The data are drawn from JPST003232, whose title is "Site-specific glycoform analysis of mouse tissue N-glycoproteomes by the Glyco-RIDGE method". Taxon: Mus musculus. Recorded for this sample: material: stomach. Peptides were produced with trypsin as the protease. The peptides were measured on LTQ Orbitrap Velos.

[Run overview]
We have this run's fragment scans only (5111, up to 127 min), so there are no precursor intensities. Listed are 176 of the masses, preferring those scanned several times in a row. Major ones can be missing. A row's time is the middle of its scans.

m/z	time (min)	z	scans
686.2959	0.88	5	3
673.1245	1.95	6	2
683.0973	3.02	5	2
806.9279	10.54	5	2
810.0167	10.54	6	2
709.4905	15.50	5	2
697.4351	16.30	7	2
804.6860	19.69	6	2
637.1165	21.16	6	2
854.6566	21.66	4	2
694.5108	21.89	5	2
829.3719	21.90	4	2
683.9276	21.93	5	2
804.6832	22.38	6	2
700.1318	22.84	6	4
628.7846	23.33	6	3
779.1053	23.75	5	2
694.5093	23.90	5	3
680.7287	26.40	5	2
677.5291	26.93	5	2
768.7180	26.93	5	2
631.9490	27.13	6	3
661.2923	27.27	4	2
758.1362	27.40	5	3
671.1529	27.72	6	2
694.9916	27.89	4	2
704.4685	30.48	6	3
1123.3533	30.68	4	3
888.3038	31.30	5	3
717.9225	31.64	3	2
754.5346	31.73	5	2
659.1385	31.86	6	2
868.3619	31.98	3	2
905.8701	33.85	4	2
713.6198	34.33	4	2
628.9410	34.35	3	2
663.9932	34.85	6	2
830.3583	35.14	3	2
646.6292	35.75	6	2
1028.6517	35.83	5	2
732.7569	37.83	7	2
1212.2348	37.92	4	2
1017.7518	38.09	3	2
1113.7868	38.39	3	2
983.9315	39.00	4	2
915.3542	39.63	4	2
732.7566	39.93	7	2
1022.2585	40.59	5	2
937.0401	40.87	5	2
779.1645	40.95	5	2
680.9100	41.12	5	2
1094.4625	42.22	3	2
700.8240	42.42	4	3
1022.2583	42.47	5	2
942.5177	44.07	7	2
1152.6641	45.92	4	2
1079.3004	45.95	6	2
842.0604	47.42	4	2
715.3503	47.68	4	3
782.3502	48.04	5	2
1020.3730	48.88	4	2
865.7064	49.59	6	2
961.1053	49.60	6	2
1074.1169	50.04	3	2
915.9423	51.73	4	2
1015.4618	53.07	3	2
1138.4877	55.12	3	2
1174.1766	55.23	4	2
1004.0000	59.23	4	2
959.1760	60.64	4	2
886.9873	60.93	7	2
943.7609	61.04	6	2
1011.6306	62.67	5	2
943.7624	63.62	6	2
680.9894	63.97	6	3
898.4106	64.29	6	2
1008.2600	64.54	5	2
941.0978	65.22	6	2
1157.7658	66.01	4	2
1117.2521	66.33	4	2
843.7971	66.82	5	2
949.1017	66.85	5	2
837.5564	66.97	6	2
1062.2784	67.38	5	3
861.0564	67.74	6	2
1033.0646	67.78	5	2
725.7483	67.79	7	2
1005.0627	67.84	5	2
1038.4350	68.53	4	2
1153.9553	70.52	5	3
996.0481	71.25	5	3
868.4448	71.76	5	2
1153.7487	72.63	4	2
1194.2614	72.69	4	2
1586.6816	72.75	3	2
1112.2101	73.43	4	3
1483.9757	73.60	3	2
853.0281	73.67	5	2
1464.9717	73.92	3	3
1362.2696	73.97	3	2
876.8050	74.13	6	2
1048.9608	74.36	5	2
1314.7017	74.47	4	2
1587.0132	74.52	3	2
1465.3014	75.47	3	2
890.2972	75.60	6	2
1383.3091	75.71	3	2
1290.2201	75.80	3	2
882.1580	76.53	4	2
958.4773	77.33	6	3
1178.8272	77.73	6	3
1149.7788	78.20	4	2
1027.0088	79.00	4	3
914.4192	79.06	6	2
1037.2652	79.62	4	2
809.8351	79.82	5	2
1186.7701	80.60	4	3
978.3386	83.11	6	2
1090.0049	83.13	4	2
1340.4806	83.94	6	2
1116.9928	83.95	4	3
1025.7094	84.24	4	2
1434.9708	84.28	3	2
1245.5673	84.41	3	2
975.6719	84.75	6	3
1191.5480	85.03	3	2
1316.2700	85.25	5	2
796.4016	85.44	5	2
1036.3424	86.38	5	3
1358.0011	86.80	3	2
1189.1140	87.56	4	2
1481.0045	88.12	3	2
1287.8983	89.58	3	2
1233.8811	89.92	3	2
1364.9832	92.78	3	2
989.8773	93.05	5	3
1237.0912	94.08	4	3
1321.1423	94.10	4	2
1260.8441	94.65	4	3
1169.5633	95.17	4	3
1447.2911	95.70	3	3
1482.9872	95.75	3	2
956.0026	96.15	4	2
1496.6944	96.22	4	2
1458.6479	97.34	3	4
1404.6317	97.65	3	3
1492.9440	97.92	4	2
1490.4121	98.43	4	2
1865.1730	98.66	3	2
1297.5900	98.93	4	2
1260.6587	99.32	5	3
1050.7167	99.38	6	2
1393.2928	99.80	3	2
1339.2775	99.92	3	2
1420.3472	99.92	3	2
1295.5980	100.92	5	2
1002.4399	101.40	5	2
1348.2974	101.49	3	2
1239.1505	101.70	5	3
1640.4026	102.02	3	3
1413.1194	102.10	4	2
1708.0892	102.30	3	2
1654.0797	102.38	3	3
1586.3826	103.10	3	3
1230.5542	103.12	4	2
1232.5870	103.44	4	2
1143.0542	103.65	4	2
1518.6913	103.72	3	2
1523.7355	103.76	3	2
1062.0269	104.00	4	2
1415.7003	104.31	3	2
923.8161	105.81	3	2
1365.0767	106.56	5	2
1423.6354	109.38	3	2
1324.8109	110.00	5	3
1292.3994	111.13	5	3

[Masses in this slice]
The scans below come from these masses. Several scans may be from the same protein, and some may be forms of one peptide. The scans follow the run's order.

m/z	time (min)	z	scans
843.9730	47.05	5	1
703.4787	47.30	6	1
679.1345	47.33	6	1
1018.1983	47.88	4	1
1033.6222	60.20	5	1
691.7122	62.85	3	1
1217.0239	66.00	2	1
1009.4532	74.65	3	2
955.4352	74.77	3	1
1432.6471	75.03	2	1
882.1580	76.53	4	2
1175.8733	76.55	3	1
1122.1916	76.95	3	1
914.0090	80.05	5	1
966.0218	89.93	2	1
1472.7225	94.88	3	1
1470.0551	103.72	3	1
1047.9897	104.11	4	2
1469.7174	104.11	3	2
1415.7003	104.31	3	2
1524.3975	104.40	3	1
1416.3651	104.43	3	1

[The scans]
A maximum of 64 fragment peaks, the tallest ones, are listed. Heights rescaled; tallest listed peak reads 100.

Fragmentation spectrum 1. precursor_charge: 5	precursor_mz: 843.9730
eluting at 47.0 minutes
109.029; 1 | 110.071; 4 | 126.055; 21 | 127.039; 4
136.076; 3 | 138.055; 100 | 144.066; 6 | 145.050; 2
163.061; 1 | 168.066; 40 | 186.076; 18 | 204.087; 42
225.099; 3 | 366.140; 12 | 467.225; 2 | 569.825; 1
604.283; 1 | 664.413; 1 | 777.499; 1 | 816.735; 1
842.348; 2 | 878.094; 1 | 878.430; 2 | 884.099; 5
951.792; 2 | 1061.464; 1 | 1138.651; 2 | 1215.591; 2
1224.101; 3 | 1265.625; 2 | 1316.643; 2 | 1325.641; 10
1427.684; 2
Proposed peptide: HSIEHFNNNTDHSHLFTLRK plus an N-glycan near 1769 Da; its composition is open [90%]
Source protein: Kininogen-1 (Kng1, O08677)
Annotated peaks: 664.413 is y5, 777.499 is y6, 1138.651 is y9, 569.825 is y9++, 225.099 is b2, 467.225 is b4, 604.283 is b5, 138.055 is oxonium HexNAc fragment, 144.066 is oxonium HexNAc fragment, 168.066 is oxonium HexNAc-2H2O, 186.076 is oxonium HexNAc-H2O, 204.087 is oxonium HexNAc, 366.140 is oxonium HexHexNAc, 884.099 is Y1+++, 951.792 is Y2+++, 1224.101 is Y0++, 1325.641 is Y1++, 110.071 is H immonium

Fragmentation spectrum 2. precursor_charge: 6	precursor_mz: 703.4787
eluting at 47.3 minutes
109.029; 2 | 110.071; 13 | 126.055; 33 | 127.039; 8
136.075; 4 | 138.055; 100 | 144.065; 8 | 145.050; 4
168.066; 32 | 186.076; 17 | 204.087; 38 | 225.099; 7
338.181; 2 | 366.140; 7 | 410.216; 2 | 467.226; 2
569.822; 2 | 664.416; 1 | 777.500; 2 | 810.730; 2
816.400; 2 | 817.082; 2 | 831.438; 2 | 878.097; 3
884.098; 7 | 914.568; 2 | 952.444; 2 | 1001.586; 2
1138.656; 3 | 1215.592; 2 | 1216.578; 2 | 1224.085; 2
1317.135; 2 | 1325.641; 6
Proposed peptide: HSIEHFNNNTDHSHLFTLRK plus an N-glycan near 1769 Da; its composition is open [90%]
Source protein: Kininogen-1 (Kng1, O08677)
Annotated peaks: 664.416 is y5, 777.500 is y6, 914.568 is y7, 1001.586 is y8, 1138.656 is y9, 569.822 is y9++, 225.099 is b2, 338.181 is b3, 467.226 is b4, 138.055 is oxonium HexNAc fragment, 144.065 is oxonium HexNAc fragment, 168.066 is oxonium HexNAc-2H2O, 186.076 is oxonium HexNAc-H2O, 204.087 is oxonium HexNAc, 366.140 is oxonium HexHexNAc, 816.400 is Y0+++, 884.098 is Y1+++, 1224.085 is Y0++, 1325.641 is Y1++, 110.071 is H immonium

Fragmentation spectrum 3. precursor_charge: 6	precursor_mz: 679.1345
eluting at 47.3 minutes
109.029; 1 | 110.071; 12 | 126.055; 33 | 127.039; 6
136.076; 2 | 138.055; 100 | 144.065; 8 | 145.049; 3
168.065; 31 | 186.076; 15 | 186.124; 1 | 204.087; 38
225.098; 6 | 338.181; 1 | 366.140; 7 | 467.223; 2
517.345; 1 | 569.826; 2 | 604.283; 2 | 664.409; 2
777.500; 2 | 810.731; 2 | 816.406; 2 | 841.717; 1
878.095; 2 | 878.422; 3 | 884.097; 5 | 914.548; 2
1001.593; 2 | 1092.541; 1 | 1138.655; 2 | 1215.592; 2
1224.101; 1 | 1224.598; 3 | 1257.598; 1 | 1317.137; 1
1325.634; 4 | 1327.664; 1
Proposed peptide: HSIEHFNN[Glycan:HexNAc4Hex5]NTDHSHLFTLRK [90%]
Source protein: Kininogen-1 (Kng1, O08677)
Annotated peaks: 517.345 is y4, 664.409 is y5, 777.500 is y6, 914.548 is y7, 1001.593 is y8, 1138.655 is y9, 569.826 is y9++, 225.098 is b2, 338.181 is b3, 467.223 is b4, 604.283 is b5, 138.055 is oxonium HexNAc fragment, 144.065 is oxonium HexNAc fragment, 168.065 is oxonium HexNAc-2H2O, 186.076 is oxonium HexNAc-H2O, 204.087 is oxonium HexNAc, 366.140 is oxonium HexHexNAc, 816.406 is Y0+++, 884.097 is Y1+++, 1224.101 is Y0++, 1325.634 is Y1++, 110.071 is H immonium, 1224.598 is Y0++ M+1

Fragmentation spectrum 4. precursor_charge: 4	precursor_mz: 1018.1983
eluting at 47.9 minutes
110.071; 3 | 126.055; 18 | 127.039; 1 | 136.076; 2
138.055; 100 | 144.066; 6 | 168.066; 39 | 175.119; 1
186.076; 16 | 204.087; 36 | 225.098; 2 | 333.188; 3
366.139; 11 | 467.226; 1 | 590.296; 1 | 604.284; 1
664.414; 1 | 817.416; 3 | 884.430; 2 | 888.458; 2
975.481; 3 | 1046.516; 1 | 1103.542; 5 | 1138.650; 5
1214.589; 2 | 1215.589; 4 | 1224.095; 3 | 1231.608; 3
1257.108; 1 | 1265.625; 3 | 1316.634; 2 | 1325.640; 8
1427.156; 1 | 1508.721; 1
Proposed peptide: HSIEHFNN[Glycan:HexNAc4Hex5]NTDHSHLFTLRK [90%]
Source protein: Kininogen-1 (Kng1, O08677)
Annotated peaks: 664.414 is y5, 1138.650 is y9, 225.098 is b2, 467.226 is b4, 604.284 is b5, 1046.516 is y17-H2O++, 1103.542 is y18-NH3++, 138.055 is oxonium HexNAc fragment, 144.066 is oxonium HexNAc fragment, 168.066 is oxonium HexNAc-2H2O, 186.076 is oxonium HexNAc-H2O, 204.087 is oxonium HexNAc, 366.139 is oxonium HexHexNAc, 1224.095 is Y0++, 1325.640 is Y1++, 110.071 is H immonium

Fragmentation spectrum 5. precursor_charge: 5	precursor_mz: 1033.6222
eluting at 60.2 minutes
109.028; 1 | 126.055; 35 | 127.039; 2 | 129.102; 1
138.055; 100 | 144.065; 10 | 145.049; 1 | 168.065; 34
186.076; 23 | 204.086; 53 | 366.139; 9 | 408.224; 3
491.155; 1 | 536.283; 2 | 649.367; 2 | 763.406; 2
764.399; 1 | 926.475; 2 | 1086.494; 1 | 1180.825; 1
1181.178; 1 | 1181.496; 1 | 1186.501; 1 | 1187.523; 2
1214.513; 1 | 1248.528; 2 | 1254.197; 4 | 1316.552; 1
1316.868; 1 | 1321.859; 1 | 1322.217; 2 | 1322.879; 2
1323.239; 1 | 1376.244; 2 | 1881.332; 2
Proposed peptide: SC[Carbamidomethyl]QDINEC[Carbamidomethyl]EHRNHTC[Carbamidomethyl]TSLQTC[Carbamidomethyl]YNLQGGFK, glycosylated (about 1607 Da of glycan, composition uncertain) [90%]
Source protein: Fibulin-5 (Fbln5, Q9WVH9)
Annotated peaks: 408.224 is y4, 536.283 is y5, 649.367 is y6, 763.406 is y7, 926.475 is y8, 1086.494 is y9, 491.155 is b4, 129.102 is y1-H2O, 138.055 is oxonium HexNAc fragment, 144.065 is oxonium HexNAc fragment, 168.065 is oxonium HexNAc-2H2O, 186.076 is oxonium HexNAc-H2O, 204.086 is oxonium HexNAc, 366.139 is oxonium HexHexNAc, 1186.501 is Y0+++, 1254.197 is Y1+++

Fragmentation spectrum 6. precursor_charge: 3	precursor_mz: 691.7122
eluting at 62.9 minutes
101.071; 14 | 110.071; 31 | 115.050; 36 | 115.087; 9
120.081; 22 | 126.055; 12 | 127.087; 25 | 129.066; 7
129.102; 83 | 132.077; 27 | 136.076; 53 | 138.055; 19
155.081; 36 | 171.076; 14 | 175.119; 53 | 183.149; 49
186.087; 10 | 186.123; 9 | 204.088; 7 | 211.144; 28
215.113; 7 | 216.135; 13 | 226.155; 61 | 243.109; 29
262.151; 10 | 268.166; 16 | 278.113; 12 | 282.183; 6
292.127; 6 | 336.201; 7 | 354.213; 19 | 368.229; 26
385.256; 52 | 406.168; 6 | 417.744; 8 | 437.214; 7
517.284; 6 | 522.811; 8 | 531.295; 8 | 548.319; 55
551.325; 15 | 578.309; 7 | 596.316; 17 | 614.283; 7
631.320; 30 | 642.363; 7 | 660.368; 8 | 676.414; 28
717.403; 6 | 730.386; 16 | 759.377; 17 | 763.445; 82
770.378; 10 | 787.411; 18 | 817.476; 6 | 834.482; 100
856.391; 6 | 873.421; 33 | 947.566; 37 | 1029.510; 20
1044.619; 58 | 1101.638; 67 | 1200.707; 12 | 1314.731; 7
Proposed peptide: GGQPKQYNVGPLASKYPLR [99%]
Source protein: Fibronectin (Fn1, P11276)
Annotated peaks: 175.119 is y1, 385.256 is y3, 548.319 is y4, 676.414 is y5, 763.445 is y6, 834.482 is y7, 417.744 is y7++, 947.566 is y8, 1044.619 is y9, 522.811 is y9++, 1101.638 is y10, 551.325 is y10++, 1200.707 is y11, 115.050 is b2, 243.109 is b3, 596.316 is b6, 759.377 is b7, 873.421 is b8, 437.214 is b8++, 1029.510 is b10, 368.229 is y3-NH3, 531.295 is y4-NH3, 578.309 is b6-H2O, 856.391 is b8-NH3, 215.113 is a3, 127.087 is GP-CO internal, 155.081 is GP internal, 183.149 is PL-CO internal, 186.087 is GQ internal, 211.144 is PL internal, 216.135 is SK internal, 226.155 is PK internal, 268.166 is GPL internal, 278.113 is YN internal, 282.183 is PLA internal, 292.127 is QY internal, 354.213 is QPK internal, 406.168 is QYN internal, 631.320 is PKQYN internal, 660.368 is PLASKY internal, 730.386 is PKQYNV internal, 101.071 is Q immonium, 136.076 is Y immonium

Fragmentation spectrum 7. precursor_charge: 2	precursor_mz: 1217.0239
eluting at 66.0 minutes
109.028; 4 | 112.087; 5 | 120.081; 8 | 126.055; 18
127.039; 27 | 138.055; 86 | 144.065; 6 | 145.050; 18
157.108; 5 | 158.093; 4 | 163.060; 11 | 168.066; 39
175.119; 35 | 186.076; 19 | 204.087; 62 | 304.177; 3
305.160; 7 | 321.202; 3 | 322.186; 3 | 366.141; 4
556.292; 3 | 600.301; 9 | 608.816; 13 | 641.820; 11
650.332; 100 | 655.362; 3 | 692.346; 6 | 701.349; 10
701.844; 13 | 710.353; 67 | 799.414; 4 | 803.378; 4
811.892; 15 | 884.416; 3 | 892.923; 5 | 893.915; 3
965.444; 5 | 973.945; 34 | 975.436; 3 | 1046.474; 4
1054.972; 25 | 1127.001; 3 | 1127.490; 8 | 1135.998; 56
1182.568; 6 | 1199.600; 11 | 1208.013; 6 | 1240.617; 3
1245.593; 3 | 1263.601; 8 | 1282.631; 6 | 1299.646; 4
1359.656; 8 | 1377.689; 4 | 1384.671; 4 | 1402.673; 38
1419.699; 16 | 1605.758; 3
Proposed peptide: RFN[Glycan:HexNAc2Hex5]GSVSFFR [90%]
Source protein: Microfibril-associated glycoprotein 4 (Mfap4, Q9D1H9)
Annotated peaks: 175.119 is y1, 322.186 is y2, 556.292 is y4, 655.362 is y5, 799.414 is y7, 304.177 is b2, 157.108 is y1-H2O, 158.093 is y1-NH3, 305.160 is y2-NH3, 138.055 is oxonium HexNAc fragment, 144.065 is oxonium HexNAc fragment, 168.066 is oxonium HexNAc-2H2O, 186.076 is oxonium HexNAc-H2O, 204.087 is oxonium HexNAc, 366.141 is oxonium HexHexNAc, 608.816 is Y0++, 710.353 is Y1++, 811.892 is Y2++, 892.923 is Y3++, 973.945 is Y4++, 1054.972 is Y5++, 1419.699 is Y1, 112.087 is R-NH3 immonium, 120.081 is F immonium

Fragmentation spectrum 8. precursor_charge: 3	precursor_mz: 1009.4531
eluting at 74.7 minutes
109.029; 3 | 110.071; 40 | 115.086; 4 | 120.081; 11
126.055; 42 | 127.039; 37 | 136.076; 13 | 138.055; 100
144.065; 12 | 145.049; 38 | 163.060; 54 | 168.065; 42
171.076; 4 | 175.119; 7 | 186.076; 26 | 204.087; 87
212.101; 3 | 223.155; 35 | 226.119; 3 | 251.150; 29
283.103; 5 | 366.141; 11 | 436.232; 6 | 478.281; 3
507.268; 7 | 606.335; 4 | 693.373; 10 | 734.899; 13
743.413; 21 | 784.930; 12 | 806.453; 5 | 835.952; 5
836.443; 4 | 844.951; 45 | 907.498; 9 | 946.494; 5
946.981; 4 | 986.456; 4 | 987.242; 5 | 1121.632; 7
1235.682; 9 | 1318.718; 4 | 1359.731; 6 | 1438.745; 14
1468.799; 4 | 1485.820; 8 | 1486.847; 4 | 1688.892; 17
Proposed peptide: HIN[Glycan:HexNAc2Hex7]LTTLSVAGGFR [90%]
Source protein: GPI inositol-deacylase (Pgap1, Q3UUQ7)
Annotated peaks: 175.119 is y1, 436.232 is y4, 507.268 is y5, 606.335 is y6, 693.373 is y7, 806.453 is y8, 907.498 is y9, 1121.632 is y11, 1235.682 is y12, 251.150 is b2, 478.281 is b4, 223.155 is a2, 138.055 is oxonium HexNAc fragment, 144.065 is oxonium HexNAc fragment, 168.065 is oxonium HexNAc-2H2O, 186.076 is oxonium HexNAc-H2O, 204.087 is oxonium HexNAc, 366.141 is oxonium HexHexNAc, 743.413 is Y0++, 844.951 is Y1++, 946.494 is Y2++, 1485.820 is Y0, 1688.892 is Y1, 110.071 is H immonium, 120.081 is F immonium

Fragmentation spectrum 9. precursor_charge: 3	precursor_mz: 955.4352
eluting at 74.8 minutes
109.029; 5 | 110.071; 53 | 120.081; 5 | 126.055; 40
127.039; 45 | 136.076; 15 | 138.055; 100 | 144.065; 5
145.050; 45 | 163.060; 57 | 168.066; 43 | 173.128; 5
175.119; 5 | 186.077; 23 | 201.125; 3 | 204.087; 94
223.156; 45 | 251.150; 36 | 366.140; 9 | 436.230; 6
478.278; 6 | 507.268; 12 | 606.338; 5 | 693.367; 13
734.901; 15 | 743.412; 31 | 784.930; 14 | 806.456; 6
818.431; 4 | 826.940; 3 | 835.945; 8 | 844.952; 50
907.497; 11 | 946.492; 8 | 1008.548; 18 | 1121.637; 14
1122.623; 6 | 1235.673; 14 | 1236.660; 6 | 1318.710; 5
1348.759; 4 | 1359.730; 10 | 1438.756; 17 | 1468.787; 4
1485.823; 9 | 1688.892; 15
Proposed peptide: HIN[Glycan:HexNAc2Hex6]LTTLSVAGGFR [90%]
Source protein: GPI inositol-deacylase (Pgap1, Q3UUQ7)
Annotated peaks: 175.119 is y1, 436.230 is y4, 507.268 is y5, 606.338 is y6, 693.367 is y7, 806.456 is y8, 907.497 is y9, 1008.548 is y10, 1121.637 is y11, 1235.673 is y12, 1348.759 is y13, 251.150 is b2, 478.278 is b4, 223.156 is a2, 138.055 is oxonium HexNAc fragment, 144.065 is oxonium HexNAc fragment, 168.066 is oxonium HexNAc-2H2O, 186.077 is oxonium HexNAc-H2O, 204.087 is oxonium HexNAc, 366.140 is oxonium HexHexNAc, 743.412 is Y0++, 844.952 is Y1++, 946.492 is Y2++, 1485.823 is Y0, 1688.892 is Y1, 173.128 is LS-CO internal, 201.125 is LS internal, 110.071 is H immonium, 120.081 is F immonium

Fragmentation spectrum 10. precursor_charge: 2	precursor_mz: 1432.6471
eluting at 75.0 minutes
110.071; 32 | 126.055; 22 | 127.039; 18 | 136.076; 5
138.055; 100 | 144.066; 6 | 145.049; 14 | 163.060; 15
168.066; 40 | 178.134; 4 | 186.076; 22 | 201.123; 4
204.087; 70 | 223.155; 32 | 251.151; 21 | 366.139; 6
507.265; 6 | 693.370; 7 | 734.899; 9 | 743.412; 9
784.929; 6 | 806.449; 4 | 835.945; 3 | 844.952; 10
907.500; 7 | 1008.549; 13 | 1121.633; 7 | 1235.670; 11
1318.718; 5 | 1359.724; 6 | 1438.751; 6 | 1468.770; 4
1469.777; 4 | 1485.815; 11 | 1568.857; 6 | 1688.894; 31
Proposed peptide: HIN[Glycan:HexNAc2Hex6]LTTLSVAGGFR [90%]
Source protein: GPI inositol-deacylase (Pgap1, Q3UUQ7)
Annotated peaks: 507.265 is y5, 693.370 is y7, 806.449 is y8, 907.500 is y9, 1008.549 is y10, 1121.633 is y11, 1235.670 is y12, 251.151 is b2, 223.155 is a2, 138.055 is oxonium HexNAc fragment, 144.066 is oxonium HexNAc fragment, 168.066 is oxonium HexNAc-2H2O, 186.076 is oxonium HexNAc-H2O, 204.087 is oxonium HexNAc, 366.139 is oxonium HexHexNAc, 743.412 is Y0++, 844.952 is Y1++, 1485.815 is Y0, 1688.894 is Y1, 201.123 is LS internal, 110.071 is H immonium

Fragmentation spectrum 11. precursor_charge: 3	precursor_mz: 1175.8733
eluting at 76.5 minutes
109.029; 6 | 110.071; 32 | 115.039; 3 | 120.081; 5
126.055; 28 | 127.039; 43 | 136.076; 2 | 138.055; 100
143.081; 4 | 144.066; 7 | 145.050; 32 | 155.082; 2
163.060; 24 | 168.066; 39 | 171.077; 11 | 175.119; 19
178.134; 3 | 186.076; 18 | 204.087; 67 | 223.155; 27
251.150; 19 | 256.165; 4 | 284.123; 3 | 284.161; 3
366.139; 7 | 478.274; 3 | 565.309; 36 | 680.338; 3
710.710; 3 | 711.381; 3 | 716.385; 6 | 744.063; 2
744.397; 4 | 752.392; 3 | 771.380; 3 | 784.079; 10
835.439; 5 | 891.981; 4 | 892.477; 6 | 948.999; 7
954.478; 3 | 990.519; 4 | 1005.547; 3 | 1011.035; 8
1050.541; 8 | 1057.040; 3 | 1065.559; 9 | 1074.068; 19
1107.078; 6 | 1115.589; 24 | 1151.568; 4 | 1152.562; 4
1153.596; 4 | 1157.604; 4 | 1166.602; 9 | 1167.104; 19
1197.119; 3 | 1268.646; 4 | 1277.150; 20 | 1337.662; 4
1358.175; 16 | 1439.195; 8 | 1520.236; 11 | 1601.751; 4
Proposed peptide: HIN[Glycan:HexNAc2Hex6]LTTLSVAGGFRDYQVR [90%]
Source protein: GPI inositol-deacylase (Pgap1, Q3UUQ7)
Annotated peaks: 175.119 is y1, 565.309 is y4, 680.338 is y5, 835.439 is y15++, 891.981 is y16++, 948.999 is y17++, 1005.547 is y18++, 251.150 is b2, 478.274 is b4, 1151.568 is y10-NH3, 1337.662 is y12-NH3, 223.155 is a2, 138.055 is oxonium HexNAc fragment, 144.066 is oxonium HexNAc fragment, 168.066 is oxonium HexNAc-2H2O, 186.076 is oxonium HexNAc-H2O, 204.087 is oxonium HexNAc, 366.139 is oxonium HexHexNAc, 716.385 is Y0+++, 784.079 is Y1+++, 1074.068 is Y0++, 1277.150 is Y2++, 1358.175 is Y3++, 1439.195 is Y4++, 1520.236 is Y5++, 110.071 is H immonium, 120.081 is F immonium, 136.076 is Y immonium, 892.477 is y16++ M+1, 1152.562 is y10-NH3 M+1

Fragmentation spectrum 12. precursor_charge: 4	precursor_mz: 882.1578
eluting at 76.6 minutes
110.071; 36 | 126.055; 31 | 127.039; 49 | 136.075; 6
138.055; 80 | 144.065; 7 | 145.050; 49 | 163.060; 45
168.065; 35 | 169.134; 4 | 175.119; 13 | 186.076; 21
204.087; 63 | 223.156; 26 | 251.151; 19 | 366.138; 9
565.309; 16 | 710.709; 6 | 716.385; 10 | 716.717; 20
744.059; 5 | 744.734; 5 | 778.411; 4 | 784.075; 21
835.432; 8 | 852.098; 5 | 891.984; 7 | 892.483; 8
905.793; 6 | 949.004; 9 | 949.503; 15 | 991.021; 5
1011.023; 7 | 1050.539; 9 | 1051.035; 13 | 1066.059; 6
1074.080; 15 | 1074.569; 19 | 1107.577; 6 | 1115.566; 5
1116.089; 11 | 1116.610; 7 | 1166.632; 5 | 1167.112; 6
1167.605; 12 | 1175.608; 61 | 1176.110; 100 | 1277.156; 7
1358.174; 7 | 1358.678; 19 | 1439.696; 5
Proposed peptide: HIN[Glycan:HexNAc2Hex6]LTTLSVAGGFRDYQVR [90%]
Source protein: GPI inositol-deacylase (Pgap1, Q3UUQ7)
Annotated peaks: 175.119 is y1, 565.309 is y4, 835.432 is y15++, 891.984 is y16++, 949.004 is y17++, 251.151 is b2, 223.156 is a2, 138.055 is oxonium HexNAc fragment, 144.065 is oxonium HexNAc fragment, 168.065 is oxonium HexNAc-2H2O, 186.076 is oxonium HexNAc-H2O, 204.087 is oxonium HexNAc, 366.138 is oxonium HexHexNAc, 716.385 is Y0+++, 784.075 is Y1+++, 905.793 is Y3+++, 1074.080 is Y0++, 1175.608 is Y1++, 1277.156 is Y2++, 1358.174 is Y3++, 110.071 is H immonium, 136.075 is Y immonium, 716.717 is Y0+++ M+1, 892.483 is y16++ M+1, 949.503 is y17++ M+1, 1176.110 is Y1++ M+1, 1358.678 is Y3++ M+1

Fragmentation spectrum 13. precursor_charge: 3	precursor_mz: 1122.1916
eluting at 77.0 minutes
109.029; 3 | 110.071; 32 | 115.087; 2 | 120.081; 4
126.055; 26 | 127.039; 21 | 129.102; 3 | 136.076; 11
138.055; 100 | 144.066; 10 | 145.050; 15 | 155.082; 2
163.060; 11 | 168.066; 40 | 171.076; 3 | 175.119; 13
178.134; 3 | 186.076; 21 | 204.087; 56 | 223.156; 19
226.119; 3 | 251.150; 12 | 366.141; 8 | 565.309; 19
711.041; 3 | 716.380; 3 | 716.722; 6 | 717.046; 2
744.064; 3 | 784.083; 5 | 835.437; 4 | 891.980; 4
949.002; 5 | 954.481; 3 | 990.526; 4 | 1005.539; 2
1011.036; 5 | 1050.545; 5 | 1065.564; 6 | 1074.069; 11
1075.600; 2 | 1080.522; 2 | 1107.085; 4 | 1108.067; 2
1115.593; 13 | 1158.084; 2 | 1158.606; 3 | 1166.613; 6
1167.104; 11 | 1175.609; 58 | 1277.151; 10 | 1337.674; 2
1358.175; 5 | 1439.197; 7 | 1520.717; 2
Proposed peptide: HIN[Glycan:HexNAc2Hex5]LTTLSVAGGFRDYQVR isolated at M+1 [90%]
Source protein: GPI inositol-deacylase (Pgap1, Q3UUQ7)
Annotated peaks: 175.119 is y1, 565.309 is y4, 835.437 is y15++, 891.980 is y16++, 949.002 is y17++, 1005.539 is y18++, 251.150 is b2, 1080.522 is y9-NH3, 223.156 is a2, 138.055 is oxonium HexNAc fragment, 144.066 is oxonium HexNAc fragment, 168.066 is oxonium HexNAc-2H2O, 186.076 is oxonium HexNAc-H2O, 204.087 is oxonium HexNAc, 366.141 is oxonium HexHexNAc, 716.380 is Y0+++, 784.083 is Y1+++, 1074.069 is Y0++, 1175.609 is Y1++, 1277.151 is Y2++, 1358.175 is Y3++, 1439.197 is Y4++, 110.071 is H immonium, 120.081 is F immonium, 136.076 is Y immonium

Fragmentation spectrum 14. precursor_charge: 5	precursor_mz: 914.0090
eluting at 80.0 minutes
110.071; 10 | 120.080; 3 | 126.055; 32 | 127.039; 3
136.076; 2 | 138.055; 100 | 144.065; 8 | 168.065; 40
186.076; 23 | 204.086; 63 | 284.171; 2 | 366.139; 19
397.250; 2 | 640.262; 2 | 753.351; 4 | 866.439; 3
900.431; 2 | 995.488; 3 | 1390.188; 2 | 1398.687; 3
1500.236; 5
Proposed peptide: GDTHTQILEGLQFNLTQTSEADIHK plus an N-glycan near 1769 Da; its composition is open, taking the precursor as the M+1 isotope peak [90%]
Source protein: Alpha-1-antitrypsin 1-2 (Serpina1b, P22599) (or a close relative)
Annotated peaks: 284.171 is y2, 397.250 is y3, 900.431 is y8, 640.262 is b6, 753.351 is b7, 866.439 is b8, 995.488 is b9, 138.055 is oxonium HexNAc fragment, 144.065 is oxonium HexNAc fragment, 168.065 is oxonium HexNAc-2H2O, 186.076 is oxonium HexNAc-H2O, 204.086 is oxonium HexNAc, 366.139 is oxonium HexHexNAc, 1398.687 is Y0++, 1500.236 is Y1++, 110.071 is H immonium, 120.080 is F immonium

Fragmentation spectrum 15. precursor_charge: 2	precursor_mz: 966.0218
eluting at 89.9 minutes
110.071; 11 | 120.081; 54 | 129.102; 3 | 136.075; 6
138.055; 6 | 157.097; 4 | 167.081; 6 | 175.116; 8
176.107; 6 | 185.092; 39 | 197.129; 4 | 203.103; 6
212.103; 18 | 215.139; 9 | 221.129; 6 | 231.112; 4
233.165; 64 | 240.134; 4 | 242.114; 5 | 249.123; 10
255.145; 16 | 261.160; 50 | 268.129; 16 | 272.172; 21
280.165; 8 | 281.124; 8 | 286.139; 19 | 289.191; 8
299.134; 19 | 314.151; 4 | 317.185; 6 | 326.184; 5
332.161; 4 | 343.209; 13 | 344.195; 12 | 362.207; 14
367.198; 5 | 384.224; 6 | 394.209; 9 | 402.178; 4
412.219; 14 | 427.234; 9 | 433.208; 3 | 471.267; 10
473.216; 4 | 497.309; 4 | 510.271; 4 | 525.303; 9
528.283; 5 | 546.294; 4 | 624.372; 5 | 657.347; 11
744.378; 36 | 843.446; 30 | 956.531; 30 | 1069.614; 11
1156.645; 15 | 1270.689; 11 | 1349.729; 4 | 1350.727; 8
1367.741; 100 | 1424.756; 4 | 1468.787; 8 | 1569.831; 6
Proposed peptide: FLTTTPNSLLVSWQAPR [99%]
Source protein: Fibronectin (Fn1, P11276)
Annotated peaks: 175.116 is y1, 272.172 is y2, 343.209 is y3, 471.267 is y4, 657.347 is y5, 744.378 is y6, 843.446 is y7, 956.531 is y8, 1069.614 is y9, 1156.645 is y10, 1270.689 is y11, 1367.741 is y12, 1468.787 is y13, 1569.831 is y14, 261.160 is b2, 362.207 is b3, 255.145 is y2-NH3, 326.184 is y3-NH3, 1349.729 is y12-H2O, 1350.727 is y12-NH3, 344.195 is b3-H2O, 546.294 is b5-H2O, 233.165 is a2, 185.092 is TT-H2O internal, 197.129 is LT-H2O internal, 203.103 is TT internal, 212.103 is PN internal, 215.139 is LT internal, 281.124 is PNS-H2O internal, 299.134 is PNS internal, 402.178 is SWQ internal, 412.219 is PNSL internal, 473.216 is SWQA internal, 525.303 is PNSLL internal, 624.372 is PNSLLV internal, 120.081 is F immonium

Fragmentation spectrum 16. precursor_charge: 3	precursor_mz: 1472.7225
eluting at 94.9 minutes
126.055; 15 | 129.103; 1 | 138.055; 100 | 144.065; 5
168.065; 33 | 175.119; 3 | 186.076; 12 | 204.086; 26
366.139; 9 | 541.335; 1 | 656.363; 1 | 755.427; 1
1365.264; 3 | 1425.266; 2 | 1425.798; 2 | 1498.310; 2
Proposed peptide: unknown

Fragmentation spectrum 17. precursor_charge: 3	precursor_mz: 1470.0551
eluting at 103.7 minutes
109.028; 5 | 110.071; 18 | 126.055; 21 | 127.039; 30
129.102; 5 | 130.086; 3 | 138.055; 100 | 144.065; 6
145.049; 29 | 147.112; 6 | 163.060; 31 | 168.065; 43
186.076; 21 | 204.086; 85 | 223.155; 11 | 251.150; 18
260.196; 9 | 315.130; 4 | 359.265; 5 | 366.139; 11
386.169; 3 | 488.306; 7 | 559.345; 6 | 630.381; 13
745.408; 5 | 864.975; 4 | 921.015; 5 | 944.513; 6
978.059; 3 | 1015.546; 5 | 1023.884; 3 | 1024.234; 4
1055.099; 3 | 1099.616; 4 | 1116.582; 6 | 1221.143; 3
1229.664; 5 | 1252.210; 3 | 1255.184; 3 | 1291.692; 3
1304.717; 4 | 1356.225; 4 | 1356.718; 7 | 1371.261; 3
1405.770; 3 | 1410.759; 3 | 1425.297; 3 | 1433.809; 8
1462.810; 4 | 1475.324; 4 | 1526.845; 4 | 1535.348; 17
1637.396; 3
Proposed peptide: HLN[Glycan:HexNAc2Hex7]SSLPRPQPAILLLTAAQDAAEVLK isolated at M+1 [90%]
Source protein: Torsin-1A-interacting protein 1 (Tor1aip1, Q921T2)
Annotated peaks: 147.112 is y1, 260.196 is y2, 359.265 is y3, 488.306 is y4, 559.345 is y5, 630.381 is y6, 745.408 is y7, 944.513 is y9, 1015.546 is y10, 1116.582 is y11, 1229.664 is y12, 251.150 is b2, 129.102 is y1-H2O, 130.086 is y1-NH3, 223.155 is a2, 138.055 is oxonium HexNAc fragment, 144.065 is oxonium HexNAc fragment, 168.065 is oxonium HexNAc-2H2O, 186.076 is oxonium HexNAc-H2O, 204.086 is oxonium HexNAc, 366.139 is oxonium HexHexNAc, 1433.809 is Y0++, 1535.348 is Y1++, 315.130 is AQD internal, 386.169 is AAQD internal, 110.071 is H immonium

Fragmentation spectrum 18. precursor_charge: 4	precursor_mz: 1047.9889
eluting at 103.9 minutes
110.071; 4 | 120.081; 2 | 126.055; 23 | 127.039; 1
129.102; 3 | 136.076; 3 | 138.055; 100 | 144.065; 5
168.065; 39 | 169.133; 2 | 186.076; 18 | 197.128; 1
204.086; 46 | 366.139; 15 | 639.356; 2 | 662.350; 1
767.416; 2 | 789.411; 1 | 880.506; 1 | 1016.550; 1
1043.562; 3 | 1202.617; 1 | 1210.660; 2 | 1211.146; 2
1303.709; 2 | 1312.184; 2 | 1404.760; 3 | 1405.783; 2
Proposed peptide: LGSFDGLVNLTFIYLQHNQLK carrying about 1769 Da of N-glycan of unsettled composition [90%]
Source protein: Lumican (Lum, P51885)
Annotated peaks: 639.356 is y5, 767.416 is y6, 880.506 is y7, 1043.562 is y8, 1303.709 is y10, 1404.760 is y11, 789.411 is b8, 1016.550 is b10, 129.102 is y1-H2O, 138.055 is oxonium HexNAc fragment, 144.065 is oxonium HexNAc fragment, 168.065 is oxonium HexNAc-2H2O, 186.076 is oxonium HexNAc-H2O, 204.086 is oxonium HexNAc, 366.139 is oxonium HexHexNAc, 1210.660 is Y0++, 1312.184 is Y1++, 110.071 is H immonium, 120.081 is F immonium, 136.076 is Y immonium

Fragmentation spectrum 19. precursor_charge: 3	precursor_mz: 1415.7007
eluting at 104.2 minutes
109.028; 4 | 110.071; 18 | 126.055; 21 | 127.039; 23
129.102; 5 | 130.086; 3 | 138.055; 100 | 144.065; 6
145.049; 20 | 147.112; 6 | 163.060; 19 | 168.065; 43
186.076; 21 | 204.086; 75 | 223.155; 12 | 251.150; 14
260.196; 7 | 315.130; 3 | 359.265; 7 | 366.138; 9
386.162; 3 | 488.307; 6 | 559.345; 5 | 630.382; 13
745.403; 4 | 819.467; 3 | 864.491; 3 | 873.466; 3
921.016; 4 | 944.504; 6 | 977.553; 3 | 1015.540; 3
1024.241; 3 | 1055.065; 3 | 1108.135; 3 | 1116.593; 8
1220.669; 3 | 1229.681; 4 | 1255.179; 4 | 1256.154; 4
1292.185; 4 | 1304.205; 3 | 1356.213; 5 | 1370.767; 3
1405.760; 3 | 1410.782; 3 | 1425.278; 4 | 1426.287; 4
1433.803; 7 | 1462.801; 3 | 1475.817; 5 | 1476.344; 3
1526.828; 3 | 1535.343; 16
Proposed peptide: HLN[Glycan:HexNAc2Hex6]SSLPRPQPAILLLTAAQDAAEVLK [90%]
Source protein: Torsin-1A-interacting protein 1 (Tor1aip1, Q921T2)
Annotated peaks: 147.112 is y1, 260.196 is y2, 359.265 is y3, 488.307 is y4, 559.345 is y5, 630.382 is y6, 745.403 is y7, 873.466 is y8, 944.504 is y9, 1015.540 is y10, 1116.593 is y11, 1229.681 is y12, 1108.135 is y21++, 251.150 is b2, 1304.205 is b25++, 129.102 is y1-H2O, 130.086 is y1-NH3, 223.155 is a2, 138.055 is oxonium HexNAc fragment, 144.065 is oxonium HexNAc fragment, 168.065 is oxonium HexNAc-2H2O, 186.076 is oxonium HexNAc-H2O, 204.086 is oxonium HexNAc, 366.138 is oxonium HexHexNAc, 1433.803 is Y0++, 1535.343 is Y1++, 315.130 is AQD internal, 110.071 is H immonium

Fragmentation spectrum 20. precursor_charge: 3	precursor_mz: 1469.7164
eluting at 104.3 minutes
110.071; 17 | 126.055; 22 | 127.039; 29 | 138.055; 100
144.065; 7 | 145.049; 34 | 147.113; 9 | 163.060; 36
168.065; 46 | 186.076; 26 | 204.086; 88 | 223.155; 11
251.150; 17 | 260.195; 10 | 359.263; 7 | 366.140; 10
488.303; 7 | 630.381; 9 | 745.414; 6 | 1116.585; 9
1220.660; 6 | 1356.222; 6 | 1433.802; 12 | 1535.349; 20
Proposed peptide: HLN[Glycan:HexNAc2Hex7]SSLPRPQPAILLLTAAQDAAEVLK [90%]
Source protein: Torsin-1A-interacting protein 1 (Tor1aip1, Q921T2)
Annotated peaks: 147.113 is y1, 260.195 is y2, 359.263 is y3, 488.303 is y4, 630.381 is y6, 745.414 is y7, 1116.585 is y11, 251.150 is b2, 223.155 is a2, 138.055 is oxonium HexNAc fragment, 144.065 is oxonium HexNAc fragment, 168.065 is oxonium HexNAc-2H2O, 186.076 is oxonium HexNAc-H2O, 204.086 is oxonium HexNAc, 366.140 is oxonium HexHexNAc, 1433.802 is Y0++, 1535.349 is Y1++, 110.071 is H immonium

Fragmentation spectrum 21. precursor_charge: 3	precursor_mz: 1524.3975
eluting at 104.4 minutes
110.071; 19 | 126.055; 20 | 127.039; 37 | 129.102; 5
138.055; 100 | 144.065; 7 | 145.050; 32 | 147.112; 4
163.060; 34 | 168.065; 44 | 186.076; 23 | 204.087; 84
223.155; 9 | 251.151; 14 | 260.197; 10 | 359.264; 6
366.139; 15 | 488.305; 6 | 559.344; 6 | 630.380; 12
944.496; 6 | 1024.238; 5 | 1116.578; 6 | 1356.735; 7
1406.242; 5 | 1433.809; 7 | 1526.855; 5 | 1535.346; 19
Proposed peptide: HLN[Glycan:HexNAc2Hex8]SSLPRPQPAILLLTAAQDAAEVLK isolated at M+2 [90%]
Source protein: Torsin-1A-interacting protein 1 (Tor1aip1, Q921T2)
Annotated peaks: 147.112 is y1, 260.197 is y2, 359.264 is y3, 488.305 is y4, 559.344 is y5, 630.380 is y6, 944.496 is y9, 1116.578 is y11, 251.151 is b2, 129.102 is y1-H2O, 223.155 is a2, 138.055 is oxonium HexNAc fragment, 144.065 is oxonium HexNAc fragment, 168.065 is oxonium HexNAc-2H2O, 186.076 is oxonium HexNAc-H2O, 204.087 is oxonium HexNAc, 366.139 is oxonium HexHexNAc, 1433.809 is Y0++, 1535.346 is Y1++, 110.071 is H immonium

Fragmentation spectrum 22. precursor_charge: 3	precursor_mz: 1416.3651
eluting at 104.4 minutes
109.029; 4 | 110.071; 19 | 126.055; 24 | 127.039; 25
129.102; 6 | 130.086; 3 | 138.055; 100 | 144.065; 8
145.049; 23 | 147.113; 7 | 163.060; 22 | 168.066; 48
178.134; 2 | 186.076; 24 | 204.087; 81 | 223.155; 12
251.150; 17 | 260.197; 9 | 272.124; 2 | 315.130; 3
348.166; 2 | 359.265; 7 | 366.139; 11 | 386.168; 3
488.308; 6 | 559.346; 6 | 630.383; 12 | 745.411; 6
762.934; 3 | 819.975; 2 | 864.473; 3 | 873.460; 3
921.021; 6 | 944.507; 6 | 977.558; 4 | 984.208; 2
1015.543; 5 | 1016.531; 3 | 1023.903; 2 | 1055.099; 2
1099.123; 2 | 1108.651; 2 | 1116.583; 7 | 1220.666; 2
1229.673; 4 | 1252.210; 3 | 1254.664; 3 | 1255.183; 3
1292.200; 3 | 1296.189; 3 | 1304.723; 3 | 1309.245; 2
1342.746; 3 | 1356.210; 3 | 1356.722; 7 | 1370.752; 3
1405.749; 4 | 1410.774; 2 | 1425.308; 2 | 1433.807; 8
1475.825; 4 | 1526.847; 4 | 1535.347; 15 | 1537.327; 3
Proposed peptide: HLN[Glycan:HexNAc2Hex6]SSLPRPQPAILLLTAAQDAAEVLK isolated at M+2 [90%]
Source protein: Torsin-1A-interacting protein 1 (Tor1aip1, Q921T2)
Annotated peaks: 147.113 is y1, 260.197 is y2, 359.265 is y3, 488.308 is y4, 559.346 is y5, 630.383 is y6, 745.411 is y7, 873.460 is y8, 944.507 is y9, 1015.543 is y10, 1116.583 is y11, 1229.673 is y12, 1342.746 is y13, 251.150 is b2, 762.934 is b14++, 129.102 is y1-H2O, 130.086 is y1-NH3, 348.166 is b3-NH3, 223.155 is a2, 138.055 is oxonium HexNAc fragment, 144.065 is oxonium HexNAc fragment, 168.066 is oxonium HexNAc-2H2O, 186.076 is oxonium HexNAc-H2O, 204.087 is oxonium HexNAc, 366.139 is oxonium HexHexNAc, 1023.903 is Y1+++, 1433.807 is Y0++, 1535.347 is Y1++, 272.124 is AAE internal, 315.130 is AQD internal, 386.168 is AAQD internal, 110.071 is H immonium

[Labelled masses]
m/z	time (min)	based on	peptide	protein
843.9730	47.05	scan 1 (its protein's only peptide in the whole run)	HSIEHFNNNTDHSHLFTLRK carrying about 1769 Da of N-glycan of unsettled composition	Kng1 (rests on one peptide)
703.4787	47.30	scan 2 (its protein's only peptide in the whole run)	HSIEHFNNNTDHSHLFTLRK plus an N-glycan near 1769 Da; its composition is open	Kng1 (rests on one peptide)
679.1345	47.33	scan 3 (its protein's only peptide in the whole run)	HSIEHFNN[Glycan:HexNAc4Hex5]NTDHSHLFTLRK	Kng1 (rests on one peptide)
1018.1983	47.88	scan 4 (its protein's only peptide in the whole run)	HSIEHFNN[Glycan:HexNAc4Hex5]NTDHSHLFTLRK	Kng1 (rests on one peptide)
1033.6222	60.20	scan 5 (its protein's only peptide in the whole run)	SC[Carbamidomethyl]QDINEC[Carbamidomethyl]EHRNHTC[Carbamidomethyl]TSLQTC[Carbamidomethyl]YNLQGGFK with an N-glycan of about 1607 Da, composition not settled	Fbln5 (rests on one peptide)
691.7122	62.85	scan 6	GGQPKQYNVGPLASKYPLR	Fn1
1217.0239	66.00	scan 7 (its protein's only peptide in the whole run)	RFN[Glycan:HexNAc2Hex5]GSVSFFR	Mfap4 (rests on one peptide)
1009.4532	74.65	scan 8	HIN[Glycan:HexNAc2Hex7]LTTLSVAGGFR	Pgap1
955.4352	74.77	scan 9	HIN[Glycan:HexNAc2Hex6]LTTLSVAGGFR	Pgap1
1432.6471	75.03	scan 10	HIN[Glycan:HexNAc2Hex6]LTTLSVAGGFR	Pgap1
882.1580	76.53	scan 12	HIN[Glycan:HexNAc2Hex6]LTTLSVAGGFRDYQVR	Pgap1
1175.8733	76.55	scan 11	HIN[Glycan:HexNAc2Hex6]LTTLSVAGGFRDYQVR	Pgap1
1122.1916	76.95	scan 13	HIN[Glycan:HexNAc2Hex5]LTTLSVAGGFRDYQVR isolated at M+1	Pgap1
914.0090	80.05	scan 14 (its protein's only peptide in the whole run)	GDTHTQILEGLQFNLTQTSEADIHK plus an N-glycan near 1769 Da; its composition is open, taking the precursor as the M+1 isotope peak	Serpina1b (or a close relative) (rests on one peptide)
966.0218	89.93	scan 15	FLTTTPNSLLVSWQAPR	Fn1
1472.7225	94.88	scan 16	unlabelled	-
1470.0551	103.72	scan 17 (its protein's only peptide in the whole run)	HLN[Glycan:HexNAc2Hex7]SSLPRPQPAILLLTAAQDAAEVLK isolated at M+1	Tor1aip1 (rests on one peptide)
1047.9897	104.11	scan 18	LGSFDGLVNLTFIYLQHNQLK plus an N-glycan near 1769 Da; its composition is open	Lum
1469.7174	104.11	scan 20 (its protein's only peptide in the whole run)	HLN[Glycan:HexNAc2Hex7]SSLPRPQPAILLLTAAQDAAEVLK	Tor1aip1 (rests on one peptide)
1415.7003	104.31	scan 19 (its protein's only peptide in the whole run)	HLN[Glycan:HexNAc2Hex6]SSLPRPQPAILLLTAAQDAAEVLK	Tor1aip1 (rests on one peptide)
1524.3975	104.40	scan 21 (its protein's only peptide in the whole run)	HLN[Glycan:HexNAc2Hex8]SSLPRPQPAILLLTAAQDAAEVLK isolated at M+2	Tor1aip1 (rests on one peptide)
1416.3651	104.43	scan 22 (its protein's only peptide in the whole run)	HLN[Glycan:HexNAc2Hex6]SSLPRPQPAILLLTAAQDAAEVLK isolated at M+2	Tor1aip1 (rests on one peptide)

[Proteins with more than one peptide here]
- Scans 6 and 15: 2 peptides of Fibronectin (Fn1, P11276). These scans cover residues 1035-1053 and 2001-2017 of its 2477 residues.
- Scans 8, 9, 10, 11, 12 and 13: 2 peptides of GPI inositol-deacylase (Pgap1, Q3UUQ7). These scans cover residues 232-250 of its 922 residues.